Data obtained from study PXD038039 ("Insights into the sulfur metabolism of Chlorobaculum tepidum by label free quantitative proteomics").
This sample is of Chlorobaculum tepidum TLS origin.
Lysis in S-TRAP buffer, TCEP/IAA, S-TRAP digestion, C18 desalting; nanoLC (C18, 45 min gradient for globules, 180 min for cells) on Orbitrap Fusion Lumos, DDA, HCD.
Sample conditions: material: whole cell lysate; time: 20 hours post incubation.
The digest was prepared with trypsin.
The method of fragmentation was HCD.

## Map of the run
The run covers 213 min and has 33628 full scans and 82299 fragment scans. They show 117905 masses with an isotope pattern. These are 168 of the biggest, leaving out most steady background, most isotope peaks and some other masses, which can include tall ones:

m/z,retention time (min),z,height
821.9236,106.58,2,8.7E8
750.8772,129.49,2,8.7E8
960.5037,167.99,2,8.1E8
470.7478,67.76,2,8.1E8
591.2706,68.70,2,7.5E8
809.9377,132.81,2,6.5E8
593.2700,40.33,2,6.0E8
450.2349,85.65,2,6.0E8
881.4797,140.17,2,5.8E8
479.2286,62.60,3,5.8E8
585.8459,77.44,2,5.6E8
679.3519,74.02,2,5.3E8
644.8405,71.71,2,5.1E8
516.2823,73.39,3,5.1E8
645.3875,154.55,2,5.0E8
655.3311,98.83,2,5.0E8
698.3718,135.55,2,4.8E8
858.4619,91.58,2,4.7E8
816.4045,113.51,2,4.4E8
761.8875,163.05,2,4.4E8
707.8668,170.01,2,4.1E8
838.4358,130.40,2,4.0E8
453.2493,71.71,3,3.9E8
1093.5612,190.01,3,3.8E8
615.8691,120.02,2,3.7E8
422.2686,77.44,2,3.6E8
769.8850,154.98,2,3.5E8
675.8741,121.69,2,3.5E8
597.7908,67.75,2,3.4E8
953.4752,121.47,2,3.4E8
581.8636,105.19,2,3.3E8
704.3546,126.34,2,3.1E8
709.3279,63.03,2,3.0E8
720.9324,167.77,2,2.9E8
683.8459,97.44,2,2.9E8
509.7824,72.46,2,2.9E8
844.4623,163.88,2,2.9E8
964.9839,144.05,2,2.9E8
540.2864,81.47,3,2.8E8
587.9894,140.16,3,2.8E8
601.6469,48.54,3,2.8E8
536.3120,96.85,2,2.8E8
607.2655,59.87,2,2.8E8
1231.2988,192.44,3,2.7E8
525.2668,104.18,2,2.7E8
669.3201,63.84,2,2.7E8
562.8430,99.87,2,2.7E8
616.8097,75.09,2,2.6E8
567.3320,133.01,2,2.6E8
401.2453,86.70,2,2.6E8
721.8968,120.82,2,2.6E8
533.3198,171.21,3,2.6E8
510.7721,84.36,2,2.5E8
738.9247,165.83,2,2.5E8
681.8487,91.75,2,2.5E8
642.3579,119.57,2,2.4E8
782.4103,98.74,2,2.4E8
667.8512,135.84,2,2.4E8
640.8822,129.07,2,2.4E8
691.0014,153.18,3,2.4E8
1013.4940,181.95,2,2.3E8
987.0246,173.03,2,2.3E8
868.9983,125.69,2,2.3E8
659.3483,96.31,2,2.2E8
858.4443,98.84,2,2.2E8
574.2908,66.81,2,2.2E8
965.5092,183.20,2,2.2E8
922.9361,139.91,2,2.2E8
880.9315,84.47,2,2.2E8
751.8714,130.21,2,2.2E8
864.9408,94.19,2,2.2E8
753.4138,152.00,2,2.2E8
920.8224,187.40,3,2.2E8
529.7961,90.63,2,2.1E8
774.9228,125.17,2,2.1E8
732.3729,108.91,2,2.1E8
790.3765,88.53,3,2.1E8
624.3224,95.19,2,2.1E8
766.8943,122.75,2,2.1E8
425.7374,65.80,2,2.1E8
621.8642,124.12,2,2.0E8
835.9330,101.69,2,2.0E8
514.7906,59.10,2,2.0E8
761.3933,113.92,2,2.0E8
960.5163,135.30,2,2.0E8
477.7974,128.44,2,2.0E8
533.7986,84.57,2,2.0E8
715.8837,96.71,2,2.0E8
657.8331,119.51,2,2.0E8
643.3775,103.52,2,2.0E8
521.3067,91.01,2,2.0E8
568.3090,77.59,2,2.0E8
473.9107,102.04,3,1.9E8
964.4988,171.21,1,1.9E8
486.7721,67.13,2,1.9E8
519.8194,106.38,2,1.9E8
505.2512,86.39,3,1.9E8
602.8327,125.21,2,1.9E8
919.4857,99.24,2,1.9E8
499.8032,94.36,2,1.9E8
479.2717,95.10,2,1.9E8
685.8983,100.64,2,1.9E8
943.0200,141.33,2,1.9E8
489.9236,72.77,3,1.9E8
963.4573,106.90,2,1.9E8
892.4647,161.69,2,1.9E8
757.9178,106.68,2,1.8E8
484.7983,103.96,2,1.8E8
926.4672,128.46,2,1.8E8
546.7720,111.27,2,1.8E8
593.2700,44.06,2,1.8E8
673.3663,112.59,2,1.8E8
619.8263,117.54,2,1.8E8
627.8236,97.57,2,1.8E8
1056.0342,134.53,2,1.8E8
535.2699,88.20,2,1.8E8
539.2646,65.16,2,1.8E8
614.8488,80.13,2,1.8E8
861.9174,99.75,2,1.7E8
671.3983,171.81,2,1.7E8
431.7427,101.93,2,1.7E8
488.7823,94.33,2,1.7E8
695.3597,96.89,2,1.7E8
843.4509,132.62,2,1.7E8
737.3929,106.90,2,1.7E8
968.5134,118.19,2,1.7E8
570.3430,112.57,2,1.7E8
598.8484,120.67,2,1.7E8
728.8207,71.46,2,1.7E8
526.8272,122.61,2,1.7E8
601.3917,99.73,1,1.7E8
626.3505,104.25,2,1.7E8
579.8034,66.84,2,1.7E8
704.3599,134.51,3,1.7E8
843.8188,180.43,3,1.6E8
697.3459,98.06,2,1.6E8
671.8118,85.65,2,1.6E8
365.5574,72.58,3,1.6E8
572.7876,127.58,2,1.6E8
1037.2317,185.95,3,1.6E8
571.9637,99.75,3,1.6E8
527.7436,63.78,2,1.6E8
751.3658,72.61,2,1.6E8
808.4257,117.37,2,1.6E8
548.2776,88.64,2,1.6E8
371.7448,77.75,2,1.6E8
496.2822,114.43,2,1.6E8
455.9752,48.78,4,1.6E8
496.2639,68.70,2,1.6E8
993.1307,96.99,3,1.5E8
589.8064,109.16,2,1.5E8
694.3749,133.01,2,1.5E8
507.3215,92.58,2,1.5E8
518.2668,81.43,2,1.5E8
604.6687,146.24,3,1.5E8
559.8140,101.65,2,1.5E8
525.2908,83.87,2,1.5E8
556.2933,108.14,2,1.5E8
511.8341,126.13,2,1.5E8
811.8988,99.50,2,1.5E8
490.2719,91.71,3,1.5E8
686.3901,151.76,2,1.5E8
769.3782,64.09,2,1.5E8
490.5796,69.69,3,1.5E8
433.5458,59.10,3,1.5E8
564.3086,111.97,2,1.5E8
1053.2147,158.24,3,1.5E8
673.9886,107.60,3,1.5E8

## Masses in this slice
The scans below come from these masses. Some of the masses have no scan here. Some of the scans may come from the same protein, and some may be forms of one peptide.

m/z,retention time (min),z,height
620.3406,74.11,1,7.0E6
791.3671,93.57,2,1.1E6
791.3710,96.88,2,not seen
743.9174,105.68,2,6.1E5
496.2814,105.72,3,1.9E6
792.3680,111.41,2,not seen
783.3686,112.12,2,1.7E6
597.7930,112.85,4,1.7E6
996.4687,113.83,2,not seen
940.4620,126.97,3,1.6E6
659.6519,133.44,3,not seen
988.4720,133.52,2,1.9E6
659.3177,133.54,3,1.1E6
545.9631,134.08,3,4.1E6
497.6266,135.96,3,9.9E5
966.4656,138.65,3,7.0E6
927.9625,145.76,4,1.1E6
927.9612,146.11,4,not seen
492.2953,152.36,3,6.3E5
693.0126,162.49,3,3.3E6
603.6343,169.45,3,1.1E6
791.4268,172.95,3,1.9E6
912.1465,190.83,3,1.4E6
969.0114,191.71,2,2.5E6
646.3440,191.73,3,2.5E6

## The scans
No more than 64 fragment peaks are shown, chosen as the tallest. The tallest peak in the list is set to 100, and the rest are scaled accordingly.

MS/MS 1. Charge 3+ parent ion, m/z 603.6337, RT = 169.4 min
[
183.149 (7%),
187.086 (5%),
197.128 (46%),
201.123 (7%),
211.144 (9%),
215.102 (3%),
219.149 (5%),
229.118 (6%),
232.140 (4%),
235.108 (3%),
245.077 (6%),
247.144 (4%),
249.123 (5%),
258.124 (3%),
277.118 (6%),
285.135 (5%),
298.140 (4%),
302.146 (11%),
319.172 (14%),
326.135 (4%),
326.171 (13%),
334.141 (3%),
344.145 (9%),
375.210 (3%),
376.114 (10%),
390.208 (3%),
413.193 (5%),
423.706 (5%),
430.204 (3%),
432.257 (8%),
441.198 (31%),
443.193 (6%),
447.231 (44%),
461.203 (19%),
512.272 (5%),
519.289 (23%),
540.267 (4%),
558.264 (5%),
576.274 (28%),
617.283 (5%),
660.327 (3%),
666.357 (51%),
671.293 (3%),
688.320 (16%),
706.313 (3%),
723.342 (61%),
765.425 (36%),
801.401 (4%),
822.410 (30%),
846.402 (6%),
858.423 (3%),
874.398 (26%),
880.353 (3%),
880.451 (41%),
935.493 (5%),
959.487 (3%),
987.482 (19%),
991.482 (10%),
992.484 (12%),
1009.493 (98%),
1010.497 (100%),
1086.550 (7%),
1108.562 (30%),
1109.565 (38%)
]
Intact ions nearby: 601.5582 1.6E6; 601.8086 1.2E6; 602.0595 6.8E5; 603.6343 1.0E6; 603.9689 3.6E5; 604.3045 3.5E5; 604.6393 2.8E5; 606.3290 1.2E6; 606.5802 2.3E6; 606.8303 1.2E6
What it could be:
1) FHQGFAWLVFEGAGSR | almost certain, 99%
Ions assigned: y3 (319.172), y4 (390.208), y5 (447.231), y6 (576.274), y7 (723.342), y8 (822.410), y9 (935.493), b2 (285.135), b3 (413.193), b5 (617.283), b6 (688.320), b7 (874.398), b8 (987.482), b9 (1086.550), y3-NH3 (302.146), y5-NH3 (430.204), y6-H2O (558.264), y7-NH3 (706.313), b6-NH3 (671.293), a6 (660.327), a7 (846.402), a8 (959.487), internal FEG (334.141)

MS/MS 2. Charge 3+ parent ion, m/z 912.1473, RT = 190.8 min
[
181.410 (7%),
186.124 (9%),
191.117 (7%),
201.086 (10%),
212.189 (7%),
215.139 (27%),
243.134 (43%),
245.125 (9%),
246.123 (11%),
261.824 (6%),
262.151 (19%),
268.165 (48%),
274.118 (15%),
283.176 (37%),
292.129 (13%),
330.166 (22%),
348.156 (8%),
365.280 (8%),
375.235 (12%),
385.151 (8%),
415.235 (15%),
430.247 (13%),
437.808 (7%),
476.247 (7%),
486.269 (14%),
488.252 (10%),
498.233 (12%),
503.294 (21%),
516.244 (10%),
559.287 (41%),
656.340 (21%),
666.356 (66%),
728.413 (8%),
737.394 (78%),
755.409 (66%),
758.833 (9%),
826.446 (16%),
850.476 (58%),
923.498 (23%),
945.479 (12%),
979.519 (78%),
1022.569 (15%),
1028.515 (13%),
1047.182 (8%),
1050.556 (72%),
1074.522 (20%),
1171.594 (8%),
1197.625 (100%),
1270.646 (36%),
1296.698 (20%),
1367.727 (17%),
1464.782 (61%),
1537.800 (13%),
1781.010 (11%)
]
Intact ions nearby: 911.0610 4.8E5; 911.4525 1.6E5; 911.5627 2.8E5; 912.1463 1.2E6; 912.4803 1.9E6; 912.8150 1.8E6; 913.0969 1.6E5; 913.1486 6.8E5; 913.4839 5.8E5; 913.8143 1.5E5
What it could be:
1) LESWPGKFEPVPAVFAELAYQLSR | almost certain, 99%
Ions assigned: y2 (262.151), y3 (375.235), y4 (503.294), y5 (666.356), y6 (737.394), y7 (850.476), y8 (979.519), y9 (1050.556), y10 (1197.625), y11 (1296.698), y13 (1464.782), b2 (243.134), b3 (330.166), b4 (516.244), b8 (945.479), b9 (1074.522), b11 (1270.646), b14 (1537.800), y2-NH3 (245.125), y4-NH3 (486.269), b4-H2O (498.233), a2 (215.139), a4 (488.252), internal GK (186.124), internal AE (201.086), internal SW-CO (246.123), internal VPA (268.165), internal SW (274.118), internal PGK (283.176), internal YQ (292.129), internal FAE (348.156), internal PAVF (415.235), internal PGKF (430.247), internal LAYQ (476.247), internal PGKFE (559.287), internal PGKFEP (656.340)

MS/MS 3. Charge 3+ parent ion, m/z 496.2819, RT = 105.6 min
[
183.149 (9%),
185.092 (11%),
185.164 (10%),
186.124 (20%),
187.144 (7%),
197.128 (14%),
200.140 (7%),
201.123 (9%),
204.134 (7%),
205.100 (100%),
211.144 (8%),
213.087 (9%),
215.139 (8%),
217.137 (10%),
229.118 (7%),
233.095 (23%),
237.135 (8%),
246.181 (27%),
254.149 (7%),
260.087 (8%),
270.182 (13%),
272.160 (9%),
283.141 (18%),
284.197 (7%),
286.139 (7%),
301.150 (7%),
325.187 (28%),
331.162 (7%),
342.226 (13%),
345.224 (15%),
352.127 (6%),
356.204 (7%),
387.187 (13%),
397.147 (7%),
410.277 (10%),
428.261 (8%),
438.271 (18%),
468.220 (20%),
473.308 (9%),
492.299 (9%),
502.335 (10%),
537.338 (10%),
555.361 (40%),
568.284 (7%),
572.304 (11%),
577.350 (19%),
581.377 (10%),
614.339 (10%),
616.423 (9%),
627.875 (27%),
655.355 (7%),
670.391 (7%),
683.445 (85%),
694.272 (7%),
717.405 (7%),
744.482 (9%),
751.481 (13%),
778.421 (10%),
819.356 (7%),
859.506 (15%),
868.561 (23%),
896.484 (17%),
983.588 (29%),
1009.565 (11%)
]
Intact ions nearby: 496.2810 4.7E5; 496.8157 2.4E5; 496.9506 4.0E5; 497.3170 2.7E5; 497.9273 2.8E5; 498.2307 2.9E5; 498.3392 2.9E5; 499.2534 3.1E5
What it could be:
1) TMTGLDGKPLNIVK | almost certain, 99%
Ions assigned: y2 (246.181), y4 (473.308), y6 (683.445), y6++ (342.226), y8 (868.561), y9 (983.588), y9++ (492.299), y11++ (577.350), y12++ (627.875), b2 (233.095), a2 (205.100), internal TGL-H2O (254.149), internal TGL (272.160), internal GLD (286.139), internal DGK (301.150), internal PLN (325.187), internal TGLD (387.187), internal PLNI (438.271), internal PLNIV (537.338)

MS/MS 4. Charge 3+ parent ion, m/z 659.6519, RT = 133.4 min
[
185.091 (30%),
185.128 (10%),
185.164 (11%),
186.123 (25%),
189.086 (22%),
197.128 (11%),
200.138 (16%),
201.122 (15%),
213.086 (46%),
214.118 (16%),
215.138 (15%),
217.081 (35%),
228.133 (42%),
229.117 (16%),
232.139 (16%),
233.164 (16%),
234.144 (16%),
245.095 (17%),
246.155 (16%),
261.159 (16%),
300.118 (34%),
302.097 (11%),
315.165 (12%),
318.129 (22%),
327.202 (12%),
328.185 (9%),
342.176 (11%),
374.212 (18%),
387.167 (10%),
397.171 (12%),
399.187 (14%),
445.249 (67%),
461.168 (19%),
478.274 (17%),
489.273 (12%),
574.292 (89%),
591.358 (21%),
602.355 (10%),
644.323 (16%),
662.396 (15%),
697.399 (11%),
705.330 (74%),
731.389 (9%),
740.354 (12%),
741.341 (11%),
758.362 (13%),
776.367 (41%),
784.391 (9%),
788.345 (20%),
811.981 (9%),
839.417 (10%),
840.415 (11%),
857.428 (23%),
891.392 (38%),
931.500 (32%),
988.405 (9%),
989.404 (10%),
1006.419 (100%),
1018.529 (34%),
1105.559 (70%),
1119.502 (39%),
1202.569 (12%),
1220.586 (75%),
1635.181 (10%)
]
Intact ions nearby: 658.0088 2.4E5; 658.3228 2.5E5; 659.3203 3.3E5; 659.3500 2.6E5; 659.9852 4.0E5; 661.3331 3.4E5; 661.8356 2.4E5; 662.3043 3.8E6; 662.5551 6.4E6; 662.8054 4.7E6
What it could be:
1) SETVNINVLDDAMEAQAR picked at isotope +1 | almost certain, 99%
Ions assigned: y2 (246.155), y3 (374.212), y4 (445.249), y5 (574.292), y6 (705.330), y7 (776.367), y8 (891.392), y9 (1006.419), y10 (1119.502), b2 (217.081), b3 (318.129), b6 (644.323), b7 (758.362), b8 (857.428), y9-H2O (988.405), b3-H2O (300.118), b4-H2O (399.187), b7-H2O (740.354), b7-NH3 (741.341), b8-H2O (839.417), a2 (189.086), internal VN-CO (186.123), internal NI-CO (200.138), internal TV (201.122), internal VN (214.118), internal NI (228.133), internal LD (229.117), internal DDA (302.097), internal TVN (315.165), internal VNI (327.202), internal VLD (328.185), internal NIN (342.176), b8-H2O isotope (840.415), y9-H2O isotope (989.404)

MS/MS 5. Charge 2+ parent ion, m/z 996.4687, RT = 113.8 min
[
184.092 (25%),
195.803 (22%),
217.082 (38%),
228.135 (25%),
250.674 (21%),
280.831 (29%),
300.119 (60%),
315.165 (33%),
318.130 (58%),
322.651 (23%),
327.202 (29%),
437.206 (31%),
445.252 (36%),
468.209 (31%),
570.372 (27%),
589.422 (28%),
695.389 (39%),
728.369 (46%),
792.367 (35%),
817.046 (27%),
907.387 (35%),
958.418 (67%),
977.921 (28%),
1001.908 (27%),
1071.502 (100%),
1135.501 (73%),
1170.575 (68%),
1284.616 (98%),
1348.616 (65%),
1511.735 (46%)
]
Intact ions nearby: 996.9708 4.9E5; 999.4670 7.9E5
What it could be:
1) SETVNINVLDDAM[Oxidation]EAQAR | highly likely, 90%
Ions assigned: y4 (445.252), y7 (792.367), y8 (907.387), y10 (1135.501), y12 (1348.616), b2 (217.082), b3 (318.130), y7-CH4SO (728.369), y9-CH4SO (958.418), y10-CH4SO (1071.502), y11-CH4SO (1170.575), y12-CH4SO (1284.616), y14-CH4SO (1511.735), b3-H2O (300.119), internal TVN (315.165), internal VNI (327.202)

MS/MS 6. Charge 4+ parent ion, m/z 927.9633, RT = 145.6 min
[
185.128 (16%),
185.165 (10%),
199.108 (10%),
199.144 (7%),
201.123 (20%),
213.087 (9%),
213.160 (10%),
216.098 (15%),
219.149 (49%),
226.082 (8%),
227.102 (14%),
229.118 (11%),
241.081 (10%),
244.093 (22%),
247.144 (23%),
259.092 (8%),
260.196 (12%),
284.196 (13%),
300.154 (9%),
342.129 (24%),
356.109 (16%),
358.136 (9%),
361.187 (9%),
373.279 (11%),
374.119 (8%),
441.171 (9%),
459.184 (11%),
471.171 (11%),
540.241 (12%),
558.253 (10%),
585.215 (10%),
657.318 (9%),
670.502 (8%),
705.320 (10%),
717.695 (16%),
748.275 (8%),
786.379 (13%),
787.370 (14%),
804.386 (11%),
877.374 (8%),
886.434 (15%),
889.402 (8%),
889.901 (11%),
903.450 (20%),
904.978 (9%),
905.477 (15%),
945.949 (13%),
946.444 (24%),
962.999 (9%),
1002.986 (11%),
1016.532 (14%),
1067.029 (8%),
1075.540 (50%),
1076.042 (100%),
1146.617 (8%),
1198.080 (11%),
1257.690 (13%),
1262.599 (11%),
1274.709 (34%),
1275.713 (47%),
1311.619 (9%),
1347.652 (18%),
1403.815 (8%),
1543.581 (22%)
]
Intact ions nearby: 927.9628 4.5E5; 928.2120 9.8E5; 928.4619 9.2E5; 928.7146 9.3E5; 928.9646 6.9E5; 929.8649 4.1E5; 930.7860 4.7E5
What it could be:
1) FVNENTVVIAVEEDPEDENYKPLRENYELLK | highly likely, 90%
Ions assigned: y2 (260.196), y3 (373.279), y10 (1274.709), y14++ (904.978), y17++ (1075.540), y21++ (1311.619), b2 (247.144), b3 (361.187), b6 (705.320), b7 (804.386), b8 (903.450), b9 (1016.532), y10-NH3 (1257.690), y17-NH3++ (1067.029), b7-H2O (786.379), b7-NH3 (787.370), b8-NH3 (886.434), a2 (219.149), internal VIA (284.196), internal AVE (300.154), internal EDP (342.129), internal EED-H2O (356.109), internal NEN (358.136), internal EED (374.119), internal NENT (459.184), internal EEDP (471.171), internal PEDEN (585.215), internal PEDENY (748.275), y14++ isotope (905.477), y17++ isotope (1076.042), y10 isotope (1275.713)

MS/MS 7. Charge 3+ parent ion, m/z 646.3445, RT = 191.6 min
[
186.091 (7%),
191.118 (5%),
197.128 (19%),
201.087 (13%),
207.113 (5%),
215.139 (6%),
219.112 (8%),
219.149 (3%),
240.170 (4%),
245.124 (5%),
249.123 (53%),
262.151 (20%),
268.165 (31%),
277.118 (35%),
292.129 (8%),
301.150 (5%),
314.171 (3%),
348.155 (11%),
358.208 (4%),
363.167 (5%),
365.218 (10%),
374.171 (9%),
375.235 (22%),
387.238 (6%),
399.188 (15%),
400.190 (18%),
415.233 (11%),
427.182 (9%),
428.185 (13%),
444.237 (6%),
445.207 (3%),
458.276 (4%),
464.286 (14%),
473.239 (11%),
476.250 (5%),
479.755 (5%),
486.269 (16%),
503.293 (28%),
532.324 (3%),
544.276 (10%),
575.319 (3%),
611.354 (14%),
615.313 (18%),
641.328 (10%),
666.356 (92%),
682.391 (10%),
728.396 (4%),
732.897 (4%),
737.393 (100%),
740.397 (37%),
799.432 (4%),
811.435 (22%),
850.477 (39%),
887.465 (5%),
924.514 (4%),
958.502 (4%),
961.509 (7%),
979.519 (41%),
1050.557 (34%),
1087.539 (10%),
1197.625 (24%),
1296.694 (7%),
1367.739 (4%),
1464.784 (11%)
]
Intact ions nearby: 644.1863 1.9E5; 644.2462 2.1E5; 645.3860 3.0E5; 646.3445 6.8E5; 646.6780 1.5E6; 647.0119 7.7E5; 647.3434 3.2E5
Relative to scan 2, this peptide measures about 797.41 Da lighter. Recurring here: scan 2's y5, y6, y7, y8, y9, y10, y11 and y13. Shifted by that mass: that scan's b9 to 277.118 (b2 here), b11 to 473.239 (b4 here), b14 to 740.397 (b7 here).
What it could be:
1) FEPVPAVFAELAYQLSR | almost certain, 99%
Ions assigned: y2 (262.151), y3 (375.235), y4 (503.293), y5 (666.356), y6 (737.393), y7 (850.477), y8 (979.519), y9 (1050.557), y10 (1197.625), y11 (1296.694), y12 (1367.739), y13 (1464.784), y13++ (732.897), b2 (277.118), b3 (374.171), b4 (473.239), b6 (641.328), b7 (740.397), b8 (887.465), b9 (958.502), b10 (1087.539), y2-NH3 (245.124), y3-NH3 (358.208), y4-NH3 (486.269), y8-H2O (961.509), a2 (249.123), internal FA-CO (191.118), internal PV (197.128), internal AE (201.087), internal FA (219.112), internal VPA (268.165), internal YQ (292.129), internal AEL (314.171), internal FAE (348.155), internal AYQ (363.167), internal PVPA (365.218), internal PAVF (415.233), internal PVPAV (464.286), internal LAYQ (476.250), internal PVPAVF (611.354), internal PAVFAE (615.313)

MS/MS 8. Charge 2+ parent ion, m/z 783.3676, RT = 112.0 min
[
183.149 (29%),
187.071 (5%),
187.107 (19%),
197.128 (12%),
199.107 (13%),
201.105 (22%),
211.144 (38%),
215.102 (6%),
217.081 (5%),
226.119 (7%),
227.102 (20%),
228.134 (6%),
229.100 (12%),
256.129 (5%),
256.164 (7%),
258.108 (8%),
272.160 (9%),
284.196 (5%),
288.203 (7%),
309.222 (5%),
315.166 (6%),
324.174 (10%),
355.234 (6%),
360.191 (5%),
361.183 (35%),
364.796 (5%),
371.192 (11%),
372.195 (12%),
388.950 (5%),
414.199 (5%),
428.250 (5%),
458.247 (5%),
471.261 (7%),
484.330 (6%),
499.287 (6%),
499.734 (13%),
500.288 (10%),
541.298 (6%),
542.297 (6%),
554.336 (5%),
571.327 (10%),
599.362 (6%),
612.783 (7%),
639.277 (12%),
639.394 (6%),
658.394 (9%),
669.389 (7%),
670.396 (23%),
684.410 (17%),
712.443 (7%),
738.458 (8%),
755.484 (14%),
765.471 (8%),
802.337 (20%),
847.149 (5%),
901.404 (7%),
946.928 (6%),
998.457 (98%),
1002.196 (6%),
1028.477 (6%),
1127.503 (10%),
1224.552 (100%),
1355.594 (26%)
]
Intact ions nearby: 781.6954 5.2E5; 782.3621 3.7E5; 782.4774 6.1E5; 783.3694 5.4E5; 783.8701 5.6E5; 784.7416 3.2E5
What it could be:
1) LPMPEPVYYDGER | almost certain, 99%
Ions assigned: y3 (361.183), y5 (639.277), y6 (802.337), y7 (901.404), y8 (998.457), y8++ (499.734), y9 (1127.503), y10 (1224.552), y10++ (612.783), y11 (1355.594), b2 (211.144), b3-H2O (324.174), a2 (183.149), internal GE (187.071), internal PV (197.128), internal PE-CO (199.107), internal PM-CO (201.105), internal PE (227.102), internal PM (229.100), internal PVY (360.191)

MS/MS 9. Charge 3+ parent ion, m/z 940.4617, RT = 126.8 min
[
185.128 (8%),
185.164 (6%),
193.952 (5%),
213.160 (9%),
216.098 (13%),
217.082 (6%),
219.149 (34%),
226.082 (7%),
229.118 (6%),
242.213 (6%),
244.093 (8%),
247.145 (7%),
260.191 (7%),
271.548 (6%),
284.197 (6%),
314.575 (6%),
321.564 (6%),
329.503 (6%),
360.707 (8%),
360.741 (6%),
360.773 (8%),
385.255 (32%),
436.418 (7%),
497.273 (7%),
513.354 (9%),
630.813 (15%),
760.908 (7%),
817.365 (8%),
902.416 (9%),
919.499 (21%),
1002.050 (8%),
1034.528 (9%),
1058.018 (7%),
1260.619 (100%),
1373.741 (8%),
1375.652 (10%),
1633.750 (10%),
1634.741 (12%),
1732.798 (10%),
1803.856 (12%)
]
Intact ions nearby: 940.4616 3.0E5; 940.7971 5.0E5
Compared with scan 6, the neutral mass is about 889.46 Da lighter. Shared peaks include scan 6's b2. Shifted by that mass, divided by the ion's charge: that scan's y10 to 385.255 (y3 here), y17++ to 630.813 (y10++ here).
What it could be:
1) FVNENTVVIAVEEDPEDENYKPLR | highly likely, 90%
Ions assigned: y3 (385.255), y4 (513.354), y7 (919.499), y8 (1034.528), y10 (1260.619), y10++ (630.813), y11 (1375.652), y13 (1633.750), y13++ (817.365), y14 (1732.798), y15 (1803.856), y15++ (902.416), y18++ (1058.018), b2 (247.145), a2 (219.149), internal IA (185.128), internal VI-CO (185.164), internal VI (213.160), internal NT (216.098), internal NE-H2O (226.082), internal VE (229.118), internal NE (244.093), internal VIA (284.197), y13 isotope (1634.741)

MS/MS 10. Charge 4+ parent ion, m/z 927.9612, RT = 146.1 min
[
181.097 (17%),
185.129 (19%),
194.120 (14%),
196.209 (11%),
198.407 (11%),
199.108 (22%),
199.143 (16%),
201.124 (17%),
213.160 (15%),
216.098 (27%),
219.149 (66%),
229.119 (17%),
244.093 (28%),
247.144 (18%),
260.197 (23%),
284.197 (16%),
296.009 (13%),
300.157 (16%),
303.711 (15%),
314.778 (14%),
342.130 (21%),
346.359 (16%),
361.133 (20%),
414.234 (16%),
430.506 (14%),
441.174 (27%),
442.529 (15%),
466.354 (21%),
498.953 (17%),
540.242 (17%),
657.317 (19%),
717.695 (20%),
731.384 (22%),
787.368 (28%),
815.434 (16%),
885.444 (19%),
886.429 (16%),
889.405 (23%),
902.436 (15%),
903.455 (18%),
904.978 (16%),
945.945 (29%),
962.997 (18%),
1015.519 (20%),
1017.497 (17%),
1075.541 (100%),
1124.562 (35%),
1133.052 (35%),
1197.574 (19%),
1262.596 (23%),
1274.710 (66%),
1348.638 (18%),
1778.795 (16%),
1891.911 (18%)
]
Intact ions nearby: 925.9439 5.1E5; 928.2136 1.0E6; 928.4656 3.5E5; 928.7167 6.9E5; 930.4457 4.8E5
Same precursor as scan 6. Shared peaks include scan 6's b2, b8, y2, y10, y14++ and y17++.
What it could be:
1) FVNENTVVIAVEEDPEDENYKPLRENYELLK | highly likely, 90%
Ions assigned: y2 (260.197), y10 (1274.710), y14++ (904.978), y17++ (1075.541), y18++ (1133.052), y19++ (1197.574), b2 (247.144), b8 (903.455), b7-NH3 (787.368), b8-H2O (885.444), b8-NH3 (886.429), a2 (219.149), internal VIA (284.197), internal AVE (300.157), internal EDP (342.130), internal NTVV (414.234)

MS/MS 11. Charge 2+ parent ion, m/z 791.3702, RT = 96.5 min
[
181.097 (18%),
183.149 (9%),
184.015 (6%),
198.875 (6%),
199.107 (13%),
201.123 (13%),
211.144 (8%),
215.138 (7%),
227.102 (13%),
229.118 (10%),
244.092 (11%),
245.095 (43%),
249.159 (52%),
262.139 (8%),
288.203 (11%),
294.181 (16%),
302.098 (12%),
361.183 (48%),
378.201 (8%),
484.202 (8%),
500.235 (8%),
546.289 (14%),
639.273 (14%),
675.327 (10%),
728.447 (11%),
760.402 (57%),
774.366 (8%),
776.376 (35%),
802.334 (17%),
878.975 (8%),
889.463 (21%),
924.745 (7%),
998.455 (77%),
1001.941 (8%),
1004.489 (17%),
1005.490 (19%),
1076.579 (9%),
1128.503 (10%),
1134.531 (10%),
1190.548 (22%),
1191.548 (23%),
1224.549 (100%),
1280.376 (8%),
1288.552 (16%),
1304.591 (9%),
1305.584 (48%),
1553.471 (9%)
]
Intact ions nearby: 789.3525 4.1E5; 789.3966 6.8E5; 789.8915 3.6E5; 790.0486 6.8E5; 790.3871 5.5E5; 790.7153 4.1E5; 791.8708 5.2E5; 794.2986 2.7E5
Compared with scan 8, this peptide measures about 16.01 Da heavier. The peaks in common include scan 8's b2, y3, y5, y6, y8 and y10.
What it could be:
1) LPM[Oxidation]PEPVYYDGER | almost certain, 98%
Ions assigned: y3 (361.183), y5 (639.273), y6 (802.334), y8 (998.455), y10 (1224.549), b2 (211.144), b3-CH4SO (294.181), a2 (183.149), internal DGE (302.098)

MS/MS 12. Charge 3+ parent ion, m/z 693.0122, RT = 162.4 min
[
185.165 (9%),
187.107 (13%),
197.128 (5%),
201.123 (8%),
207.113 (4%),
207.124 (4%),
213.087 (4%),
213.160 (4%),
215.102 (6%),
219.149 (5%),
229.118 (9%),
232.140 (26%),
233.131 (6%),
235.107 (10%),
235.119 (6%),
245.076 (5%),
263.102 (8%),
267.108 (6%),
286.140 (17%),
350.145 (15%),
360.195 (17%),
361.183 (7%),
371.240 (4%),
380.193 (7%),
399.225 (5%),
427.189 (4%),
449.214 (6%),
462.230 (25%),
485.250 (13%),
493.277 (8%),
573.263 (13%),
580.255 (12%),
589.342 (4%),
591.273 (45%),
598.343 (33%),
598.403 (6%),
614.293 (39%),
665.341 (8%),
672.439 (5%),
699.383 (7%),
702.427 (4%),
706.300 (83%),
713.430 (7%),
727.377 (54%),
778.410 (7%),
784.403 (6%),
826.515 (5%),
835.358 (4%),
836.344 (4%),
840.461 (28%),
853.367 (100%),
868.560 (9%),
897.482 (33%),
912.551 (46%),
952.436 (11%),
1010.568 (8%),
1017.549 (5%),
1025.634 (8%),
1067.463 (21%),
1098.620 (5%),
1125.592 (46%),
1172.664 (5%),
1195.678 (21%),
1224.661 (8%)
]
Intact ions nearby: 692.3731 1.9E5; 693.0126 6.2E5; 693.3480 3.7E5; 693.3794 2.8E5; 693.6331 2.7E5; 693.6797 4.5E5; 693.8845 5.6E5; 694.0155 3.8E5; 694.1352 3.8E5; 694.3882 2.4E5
What it could be:
1) AYIHELIGLDVFDETEGR | almost certain, 99%
Ions assigned: y2 (232.140), y3 (361.183), y4 (462.230), y5 (591.273), y6 (706.300), y7 (853.367), y7++ (427.189), y8 (952.436), y9 (1067.463), b2 (235.107), b4 (485.250), b5 (614.293), b6 (727.377), b7 (840.461), b8 (897.482), b9 (1010.568), b10 (1125.592), b11 (1224.661), y5-H2O (573.263), y7-H2O (835.358), y7-NH3 (836.344), a2 (207.113), a6 (699.383), internal DV-CO (187.107), internal LD-CO (201.123), internal DV (215.102), internal LD (229.118), internal DE (245.076), internal FD (263.102), internal HE (267.108), internal GLD (286.140), internal IHE (380.193), internal IGLD (399.225), internal IHEL (493.277)
Probable co-eluting peptide: VKGGMTVSLSGVEAFLPGSQIDVKPVR, charge 4, m/z 693.63; its peaks: y3 (371.240), y5 (598.403), y6 (713.430), y7 (826.515), y10 (1098.620), y11 (1195.678)

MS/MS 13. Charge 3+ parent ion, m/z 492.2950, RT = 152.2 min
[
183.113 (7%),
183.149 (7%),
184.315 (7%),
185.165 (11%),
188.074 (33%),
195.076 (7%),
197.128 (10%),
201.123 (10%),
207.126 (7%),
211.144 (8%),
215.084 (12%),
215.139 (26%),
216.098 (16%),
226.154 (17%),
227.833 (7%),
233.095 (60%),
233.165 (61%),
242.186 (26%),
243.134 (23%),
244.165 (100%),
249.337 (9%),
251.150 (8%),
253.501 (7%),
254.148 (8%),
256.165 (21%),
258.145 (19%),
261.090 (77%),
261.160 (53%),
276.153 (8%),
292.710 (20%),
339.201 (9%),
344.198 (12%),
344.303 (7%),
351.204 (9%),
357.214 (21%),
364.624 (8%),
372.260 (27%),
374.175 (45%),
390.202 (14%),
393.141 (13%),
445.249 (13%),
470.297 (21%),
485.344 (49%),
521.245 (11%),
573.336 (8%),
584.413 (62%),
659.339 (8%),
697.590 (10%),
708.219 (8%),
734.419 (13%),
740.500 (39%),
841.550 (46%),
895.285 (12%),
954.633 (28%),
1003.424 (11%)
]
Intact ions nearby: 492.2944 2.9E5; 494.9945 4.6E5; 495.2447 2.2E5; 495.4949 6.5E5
What it could be:
1) MELFLTGVVLKPK | almost certain, 99%
Ions assigned: y2 (244.165), y3 (372.260), y4 (485.344), y5 (584.413), y5++ (292.710), y7 (740.500), y8 (841.550), y9 (954.633), b2 (261.090), b3 (374.175), b4 (521.245), y2-H2O (226.154), a2 (233.095), internal LT-H2O (197.128), internal LT (215.139), internal LF-CO (233.165), internal LK (242.186), internal EL (243.134), internal GVV (256.165), internal TGV (258.145), internal LF (261.160), internal TGVV (357.214), internal ELF (390.202)

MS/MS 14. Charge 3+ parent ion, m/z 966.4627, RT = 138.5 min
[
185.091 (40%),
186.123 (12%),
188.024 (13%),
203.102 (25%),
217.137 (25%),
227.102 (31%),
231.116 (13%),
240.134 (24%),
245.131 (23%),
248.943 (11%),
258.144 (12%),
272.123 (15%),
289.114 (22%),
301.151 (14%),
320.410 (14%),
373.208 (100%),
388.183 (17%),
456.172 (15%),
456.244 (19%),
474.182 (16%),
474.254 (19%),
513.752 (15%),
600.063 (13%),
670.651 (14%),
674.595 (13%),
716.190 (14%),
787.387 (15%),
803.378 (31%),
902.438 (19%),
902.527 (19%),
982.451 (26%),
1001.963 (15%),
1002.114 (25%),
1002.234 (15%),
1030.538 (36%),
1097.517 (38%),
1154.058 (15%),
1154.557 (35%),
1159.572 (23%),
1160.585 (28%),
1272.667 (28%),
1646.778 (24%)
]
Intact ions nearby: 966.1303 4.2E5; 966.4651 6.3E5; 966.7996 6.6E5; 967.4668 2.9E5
What it could be: no peptide assigned
Part of the spectrum fits: TTSSNVLMVSTEGGMEIEKVAEETPEK, charge 3, m/z 966.13; its peaks: b2 (203.102), y3 (373.208), y4 (474.254), y7 (803.378), y9 (1030.538), y11 (1272.667)

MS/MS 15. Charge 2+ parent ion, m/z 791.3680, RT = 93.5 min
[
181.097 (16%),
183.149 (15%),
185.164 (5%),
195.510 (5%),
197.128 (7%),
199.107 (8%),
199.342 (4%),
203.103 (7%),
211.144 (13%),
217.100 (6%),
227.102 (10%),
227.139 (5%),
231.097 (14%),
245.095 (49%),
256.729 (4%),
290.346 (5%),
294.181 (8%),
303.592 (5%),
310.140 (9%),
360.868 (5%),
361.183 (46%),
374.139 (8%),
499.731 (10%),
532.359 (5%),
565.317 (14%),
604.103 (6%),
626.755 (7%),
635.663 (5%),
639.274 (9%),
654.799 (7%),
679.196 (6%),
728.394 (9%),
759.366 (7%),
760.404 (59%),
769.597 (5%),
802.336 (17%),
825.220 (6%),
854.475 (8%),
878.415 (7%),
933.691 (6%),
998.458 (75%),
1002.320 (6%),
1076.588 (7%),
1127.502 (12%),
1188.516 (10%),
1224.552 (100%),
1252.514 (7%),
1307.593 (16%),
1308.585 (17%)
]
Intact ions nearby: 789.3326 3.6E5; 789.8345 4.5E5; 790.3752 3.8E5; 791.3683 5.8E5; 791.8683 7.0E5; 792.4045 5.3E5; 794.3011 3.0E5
The same precursor as scan 11, but 3 min earlier. The peaks in common include that scan's b2, y3, y5, y6, y8 and y10.
What it could be:
1) LPM[Oxidation]PEPVYYDGER | almost certain, 99%
Ions assigned: y3 (361.183), y5 (639.274), y6 (802.336), y8 (998.458), y8++ (499.731), y9 (1127.502), y10 (1224.552), b2 (211.144), y11-CH4SO (1307.593), b3-CH4SO (294.181), a2 (183.149), parent-CH4SO++ (759.366), internal PV (197.128), internal PE-CO (199.107), internal PM[Oxidation]-CO (217.100), internal PE (227.102), internal PM[Oxidation] (245.095), internal M[Oxidation]PE (374.139), y11-CH4SO isotope (1308.585)

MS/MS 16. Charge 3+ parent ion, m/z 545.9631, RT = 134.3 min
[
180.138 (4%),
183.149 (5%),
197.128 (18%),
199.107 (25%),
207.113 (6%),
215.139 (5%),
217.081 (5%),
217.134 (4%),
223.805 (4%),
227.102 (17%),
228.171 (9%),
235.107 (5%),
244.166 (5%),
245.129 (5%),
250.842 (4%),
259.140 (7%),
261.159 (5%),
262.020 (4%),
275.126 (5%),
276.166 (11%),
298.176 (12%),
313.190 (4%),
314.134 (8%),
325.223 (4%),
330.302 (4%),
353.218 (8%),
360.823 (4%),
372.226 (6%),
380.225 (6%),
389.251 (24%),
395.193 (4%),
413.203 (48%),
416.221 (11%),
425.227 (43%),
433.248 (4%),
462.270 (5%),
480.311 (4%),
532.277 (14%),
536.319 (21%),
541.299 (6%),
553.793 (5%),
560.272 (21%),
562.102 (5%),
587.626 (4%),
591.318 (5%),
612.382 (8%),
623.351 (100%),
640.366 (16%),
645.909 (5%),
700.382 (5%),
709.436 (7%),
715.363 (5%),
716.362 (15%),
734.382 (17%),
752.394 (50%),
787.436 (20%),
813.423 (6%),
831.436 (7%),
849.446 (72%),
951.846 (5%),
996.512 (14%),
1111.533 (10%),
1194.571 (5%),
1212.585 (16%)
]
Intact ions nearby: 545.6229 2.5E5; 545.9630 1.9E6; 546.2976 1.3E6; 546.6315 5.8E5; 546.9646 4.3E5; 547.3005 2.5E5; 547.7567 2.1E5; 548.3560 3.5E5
What it could be:
1) VKPVTDFPESFLTR | almost certain, 99%
Ions assigned: y2 (276.166), y3 (389.251), y4 (536.319), y5 (623.351), y6 (752.394), y7 (849.446), y7++ (425.227), y8 (996.512), y9 (1111.533), y10 (1212.585), b2 (228.171), b3 (325.223), b6 (640.366), b7 (787.436), y2-NH3 (259.140), y3-NH3 (372.226), y6-H2O (734.382), y7-H2O (831.436), y7-H2O++ (416.221), y10-H2O (1194.571), internal PV (197.128), internal PE-CO (199.107), internal SF-CO (207.113), internal LT (215.139), internal TD (217.081), internal FP-CO (217.134), internal PE (227.102), internal SF (235.107), internal FP (245.129), internal FL (261.159), internal PVT (298.176), internal PES (314.134), internal PVTD (413.203), internal PVTDF (560.272)

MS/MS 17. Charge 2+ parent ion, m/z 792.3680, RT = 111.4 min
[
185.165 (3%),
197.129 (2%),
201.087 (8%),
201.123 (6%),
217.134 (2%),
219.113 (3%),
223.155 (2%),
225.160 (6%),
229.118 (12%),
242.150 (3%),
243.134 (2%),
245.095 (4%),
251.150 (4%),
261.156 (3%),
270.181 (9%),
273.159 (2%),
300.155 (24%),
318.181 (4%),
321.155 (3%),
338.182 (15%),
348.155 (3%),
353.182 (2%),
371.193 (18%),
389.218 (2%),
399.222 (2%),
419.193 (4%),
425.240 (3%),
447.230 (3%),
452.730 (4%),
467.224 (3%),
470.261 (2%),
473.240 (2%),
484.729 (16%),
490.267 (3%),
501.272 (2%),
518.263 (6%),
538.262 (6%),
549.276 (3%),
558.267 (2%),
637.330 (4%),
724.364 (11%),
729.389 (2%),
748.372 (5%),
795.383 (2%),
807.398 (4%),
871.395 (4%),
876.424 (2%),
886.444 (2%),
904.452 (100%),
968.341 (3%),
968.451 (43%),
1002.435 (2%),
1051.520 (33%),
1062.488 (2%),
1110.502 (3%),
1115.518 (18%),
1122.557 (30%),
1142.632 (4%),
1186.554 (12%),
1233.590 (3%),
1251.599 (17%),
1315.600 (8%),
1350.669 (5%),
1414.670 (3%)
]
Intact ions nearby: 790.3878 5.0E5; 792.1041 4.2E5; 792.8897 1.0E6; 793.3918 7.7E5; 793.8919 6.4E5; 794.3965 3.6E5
What it could be:
1) VIM[Oxidation]NWEYNAWGGK | highly likely, 90%
Ions assigned: y3 (261.156), y4 (447.230), y5 (518.263), y7 (795.383), y9 (1110.502), a2 (185.165)
Probable co-eluting peptide: VAVEAFPM[Oxidation]SVAEYR, charge 2, m/z 792.89; its peaks: b3 (270.181), y2 (338.182), b4 (399.222), y3 (467.224), b5 (470.261), y4 (538.262), y5 (637.330), y6 (724.364), y7 (871.395), y8 (968.451), y9 (1115.518), y10 (1186.554), y11 (1315.600), y12 (1414.670)

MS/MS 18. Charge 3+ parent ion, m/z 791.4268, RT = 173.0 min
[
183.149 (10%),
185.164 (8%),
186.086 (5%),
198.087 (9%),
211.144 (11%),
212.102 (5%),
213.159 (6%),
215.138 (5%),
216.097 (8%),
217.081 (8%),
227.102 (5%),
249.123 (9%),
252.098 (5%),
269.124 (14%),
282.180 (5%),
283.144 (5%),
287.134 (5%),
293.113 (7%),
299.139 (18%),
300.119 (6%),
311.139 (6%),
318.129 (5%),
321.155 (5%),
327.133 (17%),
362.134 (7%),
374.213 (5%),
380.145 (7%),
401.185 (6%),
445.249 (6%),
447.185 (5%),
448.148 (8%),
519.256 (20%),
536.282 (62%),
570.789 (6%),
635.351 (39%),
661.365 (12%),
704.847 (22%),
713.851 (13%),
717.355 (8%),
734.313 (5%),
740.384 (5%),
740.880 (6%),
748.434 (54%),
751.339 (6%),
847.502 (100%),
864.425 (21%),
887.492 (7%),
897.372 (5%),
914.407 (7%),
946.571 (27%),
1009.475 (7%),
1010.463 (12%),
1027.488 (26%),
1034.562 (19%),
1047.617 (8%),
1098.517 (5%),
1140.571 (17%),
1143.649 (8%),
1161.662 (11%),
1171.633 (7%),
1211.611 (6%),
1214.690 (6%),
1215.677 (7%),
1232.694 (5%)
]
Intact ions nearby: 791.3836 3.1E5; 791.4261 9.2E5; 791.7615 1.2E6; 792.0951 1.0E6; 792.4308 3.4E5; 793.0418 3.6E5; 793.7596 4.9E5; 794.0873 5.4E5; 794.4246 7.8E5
What it could be:
1) LPASYANFYIANTVVLVPTYR | almost certain, 99%
Ions assigned: y4 (536.282), y5 (635.351), y6 (748.434), y7 (847.502), y8 (946.571), y9 (1047.617), y10 (1161.662), y11 (1232.694), b2 (211.144), b3 (282.180), b7 (717.355), b8 (864.425), b9 (1027.488), b10 (1140.571), b11 (1211.611), y2-NH3 (321.155), y4-NH3 (519.256), y10-H2O (1143.649), y11-H2O (1214.690), y11-NH3 (1215.677), b9-H2O (1009.475), b9-NH3 (1010.463), a2 (183.149), internal VL-CO (185.164), internal AN (186.086), internal NT-H2O (198.087), internal VL (213.159), internal NT (216.097), internal ANT-H2O (269.124), internal FY-CO (283.144), internal ANT (287.134), internal FY (311.139)

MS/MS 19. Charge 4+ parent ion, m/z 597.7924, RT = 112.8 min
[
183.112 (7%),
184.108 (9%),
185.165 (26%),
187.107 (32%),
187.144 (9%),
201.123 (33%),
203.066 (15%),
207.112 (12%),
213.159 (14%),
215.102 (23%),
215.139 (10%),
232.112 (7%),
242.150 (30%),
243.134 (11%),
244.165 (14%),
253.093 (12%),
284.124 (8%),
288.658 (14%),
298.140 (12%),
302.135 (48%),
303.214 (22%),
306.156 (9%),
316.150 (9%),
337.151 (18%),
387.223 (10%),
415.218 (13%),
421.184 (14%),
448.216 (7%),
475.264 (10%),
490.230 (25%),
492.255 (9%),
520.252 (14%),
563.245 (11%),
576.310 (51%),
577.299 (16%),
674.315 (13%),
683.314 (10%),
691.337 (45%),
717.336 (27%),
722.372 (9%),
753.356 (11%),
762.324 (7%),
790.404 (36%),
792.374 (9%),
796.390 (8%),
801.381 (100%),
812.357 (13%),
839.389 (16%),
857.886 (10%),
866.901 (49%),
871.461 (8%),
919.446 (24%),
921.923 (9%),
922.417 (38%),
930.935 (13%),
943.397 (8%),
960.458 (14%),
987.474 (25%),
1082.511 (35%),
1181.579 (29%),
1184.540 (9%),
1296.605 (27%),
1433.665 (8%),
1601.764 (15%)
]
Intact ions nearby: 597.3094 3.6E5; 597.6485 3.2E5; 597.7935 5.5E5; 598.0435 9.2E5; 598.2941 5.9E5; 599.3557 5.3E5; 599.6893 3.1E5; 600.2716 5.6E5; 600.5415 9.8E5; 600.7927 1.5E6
What it could be:
1) ISDVLQMPAHDVYEVDTGDRK | almost certain, 99%
Ions assigned: y2 (303.214), y4 (475.264), y5 (576.310), y5++ (288.658), y6 (691.337), y7 (790.404), y8 (919.446), y9 (1082.511), y10 (1181.579), y11 (1296.605), y12 (1433.665), y12++ (717.336), y14 (1601.764), y14++ (801.381), y15++ (866.901), y16++ (930.935), y17++ (987.474), b2 (201.123), b3 (316.150), b4 (415.218), y6-NH3 (674.315), y14-H2O++ (792.374), y16-H2O++ (921.923), y16-NH3++ (922.417), b2-H2O (183.112), b3-H2O (298.140), a4 (387.223), internal VL-CO (185.165), internal DV-CO (187.107), internal SD (203.066), internal VL (213.159), internal DV (215.102), internal LQ (242.150), internal HD (253.093), internal SDV-H2O (284.124), internal SDV (302.135), internal PAH (306.156), internal PAHD (421.184), internal PAHDV (520.252), internal PAHDVY (683.314)

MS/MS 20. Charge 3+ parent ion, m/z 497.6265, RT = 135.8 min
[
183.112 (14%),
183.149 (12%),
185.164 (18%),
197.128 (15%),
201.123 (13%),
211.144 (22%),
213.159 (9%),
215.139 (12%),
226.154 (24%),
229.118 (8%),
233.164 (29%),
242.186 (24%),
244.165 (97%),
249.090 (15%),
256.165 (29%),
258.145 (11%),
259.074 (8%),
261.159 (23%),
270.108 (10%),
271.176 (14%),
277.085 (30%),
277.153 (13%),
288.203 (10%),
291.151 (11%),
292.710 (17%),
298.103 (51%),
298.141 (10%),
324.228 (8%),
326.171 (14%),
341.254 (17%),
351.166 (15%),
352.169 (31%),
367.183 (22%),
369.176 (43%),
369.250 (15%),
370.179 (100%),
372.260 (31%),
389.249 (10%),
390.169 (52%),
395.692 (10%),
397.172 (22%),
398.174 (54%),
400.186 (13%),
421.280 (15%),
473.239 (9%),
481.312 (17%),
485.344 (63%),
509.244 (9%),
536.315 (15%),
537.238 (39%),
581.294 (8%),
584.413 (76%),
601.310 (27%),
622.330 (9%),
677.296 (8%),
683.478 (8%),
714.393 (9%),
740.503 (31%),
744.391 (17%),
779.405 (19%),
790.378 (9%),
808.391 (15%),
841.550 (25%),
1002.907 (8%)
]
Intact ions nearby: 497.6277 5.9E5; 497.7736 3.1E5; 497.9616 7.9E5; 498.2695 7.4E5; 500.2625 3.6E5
Compared with scan 13, this peptide measures about 15.99 Da heavier. The peaks in common include scan 13's y2, y3, y4, y5, y5++, y7 and y8. Shifted by that mass: that scan's b2 to 277.085, b3 to 390.169, b4 to 537.238.
What it could be:
1) M[Oxidation]ELFLTGVVLKPK | almost certain, 99%
Ions assigned: y2 (244.165), y3 (372.260), y4 (485.344), y5 (584.413), y5++ (292.710), y6 (683.478), y7 (740.503), y8 (841.550), y8++ (421.280), b2 (277.085), b3 (390.169), b4 (537.238), b7 (808.391), y2-H2O (226.154), b2-H2O (259.074), b3-CH4SO (326.171), b4-CH4SO (473.239), b7-CH4SO (744.391), b7-H2O (790.378), a2 (249.090), a4 (509.244), internal GVV (256.165), internal TGV (258.145), internal VLK (341.254), internal GVVL (369.250)
Probable co-eluting peptide: ERFPALNEFTIR, charge 3, m/z 498.27; its peaks: y2 (288.203), y3 (389.249), y4 (536.315), b5 (601.310), b6 (714.393), y6 (779.405)

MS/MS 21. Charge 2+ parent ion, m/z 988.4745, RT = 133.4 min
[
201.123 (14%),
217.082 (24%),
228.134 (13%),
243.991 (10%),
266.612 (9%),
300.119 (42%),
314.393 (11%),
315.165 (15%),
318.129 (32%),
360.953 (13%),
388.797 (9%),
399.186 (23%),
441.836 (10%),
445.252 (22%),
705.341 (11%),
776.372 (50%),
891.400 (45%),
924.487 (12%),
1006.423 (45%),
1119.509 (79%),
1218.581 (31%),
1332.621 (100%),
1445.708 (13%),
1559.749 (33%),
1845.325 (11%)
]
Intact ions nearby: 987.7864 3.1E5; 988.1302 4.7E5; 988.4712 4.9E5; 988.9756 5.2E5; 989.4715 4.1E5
Relative to scan 5, the neutral mass is about 15.99 Da lighter. Recurring here: scan 5's b2, b3 and y4. Shifted by that mass: that scan's y7 to 776.372, y8 to 891.400, y10 to 1119.509, y12 to 1332.621.
What it could be:
1) SETVNINVLDDAMEAQAR | almost certain, 99%
Ions assigned: y4 (445.252), y6 (705.341), y7 (776.372), y8 (891.400), y9 (1006.423), y10 (1119.509), y11 (1218.581), y12 (1332.621), y13 (1445.708), y14 (1559.749), b2 (217.082), b3 (318.129), b3-H2O (300.119), b4-H2O (399.186), internal TV (201.123), internal NI (228.134), internal TVN (315.165)

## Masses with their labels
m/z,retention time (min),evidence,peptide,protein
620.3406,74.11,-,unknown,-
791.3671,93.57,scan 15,LPM[Oxidation]PEPVYYDGER,Agmatine deiminase (Q8KCB6)
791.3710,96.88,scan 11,LPM[Oxidation]PEPVYYDGER,Agmatine deiminase (Q8KCB6)
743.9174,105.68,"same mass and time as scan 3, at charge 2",TMTGLDGKPLNIVK,Agmatine deiminase (Q8KCB6)
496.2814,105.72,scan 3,TMTGLDGKPLNIVK,Agmatine deiminase (Q8KCB6)
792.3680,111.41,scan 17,VIM[Oxidation]NWEYNAWGGK,Agmatine deiminase (Q8KCB6)
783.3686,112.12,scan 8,LPMPEPVYYDGER,Agmatine deiminase (Q8KCB6)
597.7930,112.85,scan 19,ISDVLQMPAHDVYEVDTGDRK,rimM
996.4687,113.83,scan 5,SETVNINVLDDAM[Oxidation]EAQAR,Agmatine deiminase (Q8KCB6)
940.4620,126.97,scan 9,FVNENTVVIAVEEDPEDENYKPLR,Agmatine deiminase (Q8KCB6)
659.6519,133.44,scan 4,SETVNINVLDDAMEAQAR picked at isotope +1,Agmatine deiminase (Q8KCB6)
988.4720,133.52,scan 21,SETVNINVLDDAMEAQAR,Agmatine deiminase (Q8KCB6)
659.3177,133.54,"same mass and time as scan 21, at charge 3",SETVNINVLDDAMEAQAR,Agmatine deiminase (Q8KCB6)
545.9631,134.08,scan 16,VKPVTDFPESFLTR,rimM
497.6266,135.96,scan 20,M[Oxidation]ELFLTGVVLKPK,rimM
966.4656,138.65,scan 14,unknown,-
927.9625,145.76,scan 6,FVNENTVVIAVEEDPEDENYKPLRENYELLK,Agmatine deiminase (Q8KCB6)
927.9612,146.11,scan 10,FVNENTVVIAVEEDPEDENYKPLRENYELLK,Agmatine deiminase (Q8KCB6)
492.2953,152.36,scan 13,MELFLTGVVLKPK,rimM
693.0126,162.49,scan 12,AYIHELIGLDVFDETEGR,rimM
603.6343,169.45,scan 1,FHQGFAWLVFEGAGSR,rimM
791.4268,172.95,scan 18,LPASYANFYIANTVVLVPTYR,Agmatine deiminase (Q8KCB6)
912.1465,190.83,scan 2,LESWPGKFEPVPAVFAELAYQLSR,Agmatine deiminase (Q8KCB6)
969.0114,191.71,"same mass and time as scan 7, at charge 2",FEPVPAVFAELAYQLSR,Agmatine deiminase (Q8KCB6)
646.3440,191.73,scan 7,FEPVPAVFAELAYQLSR,Agmatine deiminase (Q8KCB6)

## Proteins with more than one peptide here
- Scans 1, 12, 13, 16, 19 and 20: 5 peptides of Ribosome maturation factor RimM (rimM, Q8KD89). These scans cover residues 1-13, 21-34, 56-71, 97-114 and 118-138 of its 167 residues.
- Scans 2, 3, 4, 5, 6, 7, 8, 9, 10, 11, 15, 17, 18 and 21: 9 peptides of Agmatine deiminase (CT1508, Q8KCB6). These scans cover residues 26-67, 114-126 and 224-302 of its 347 residues.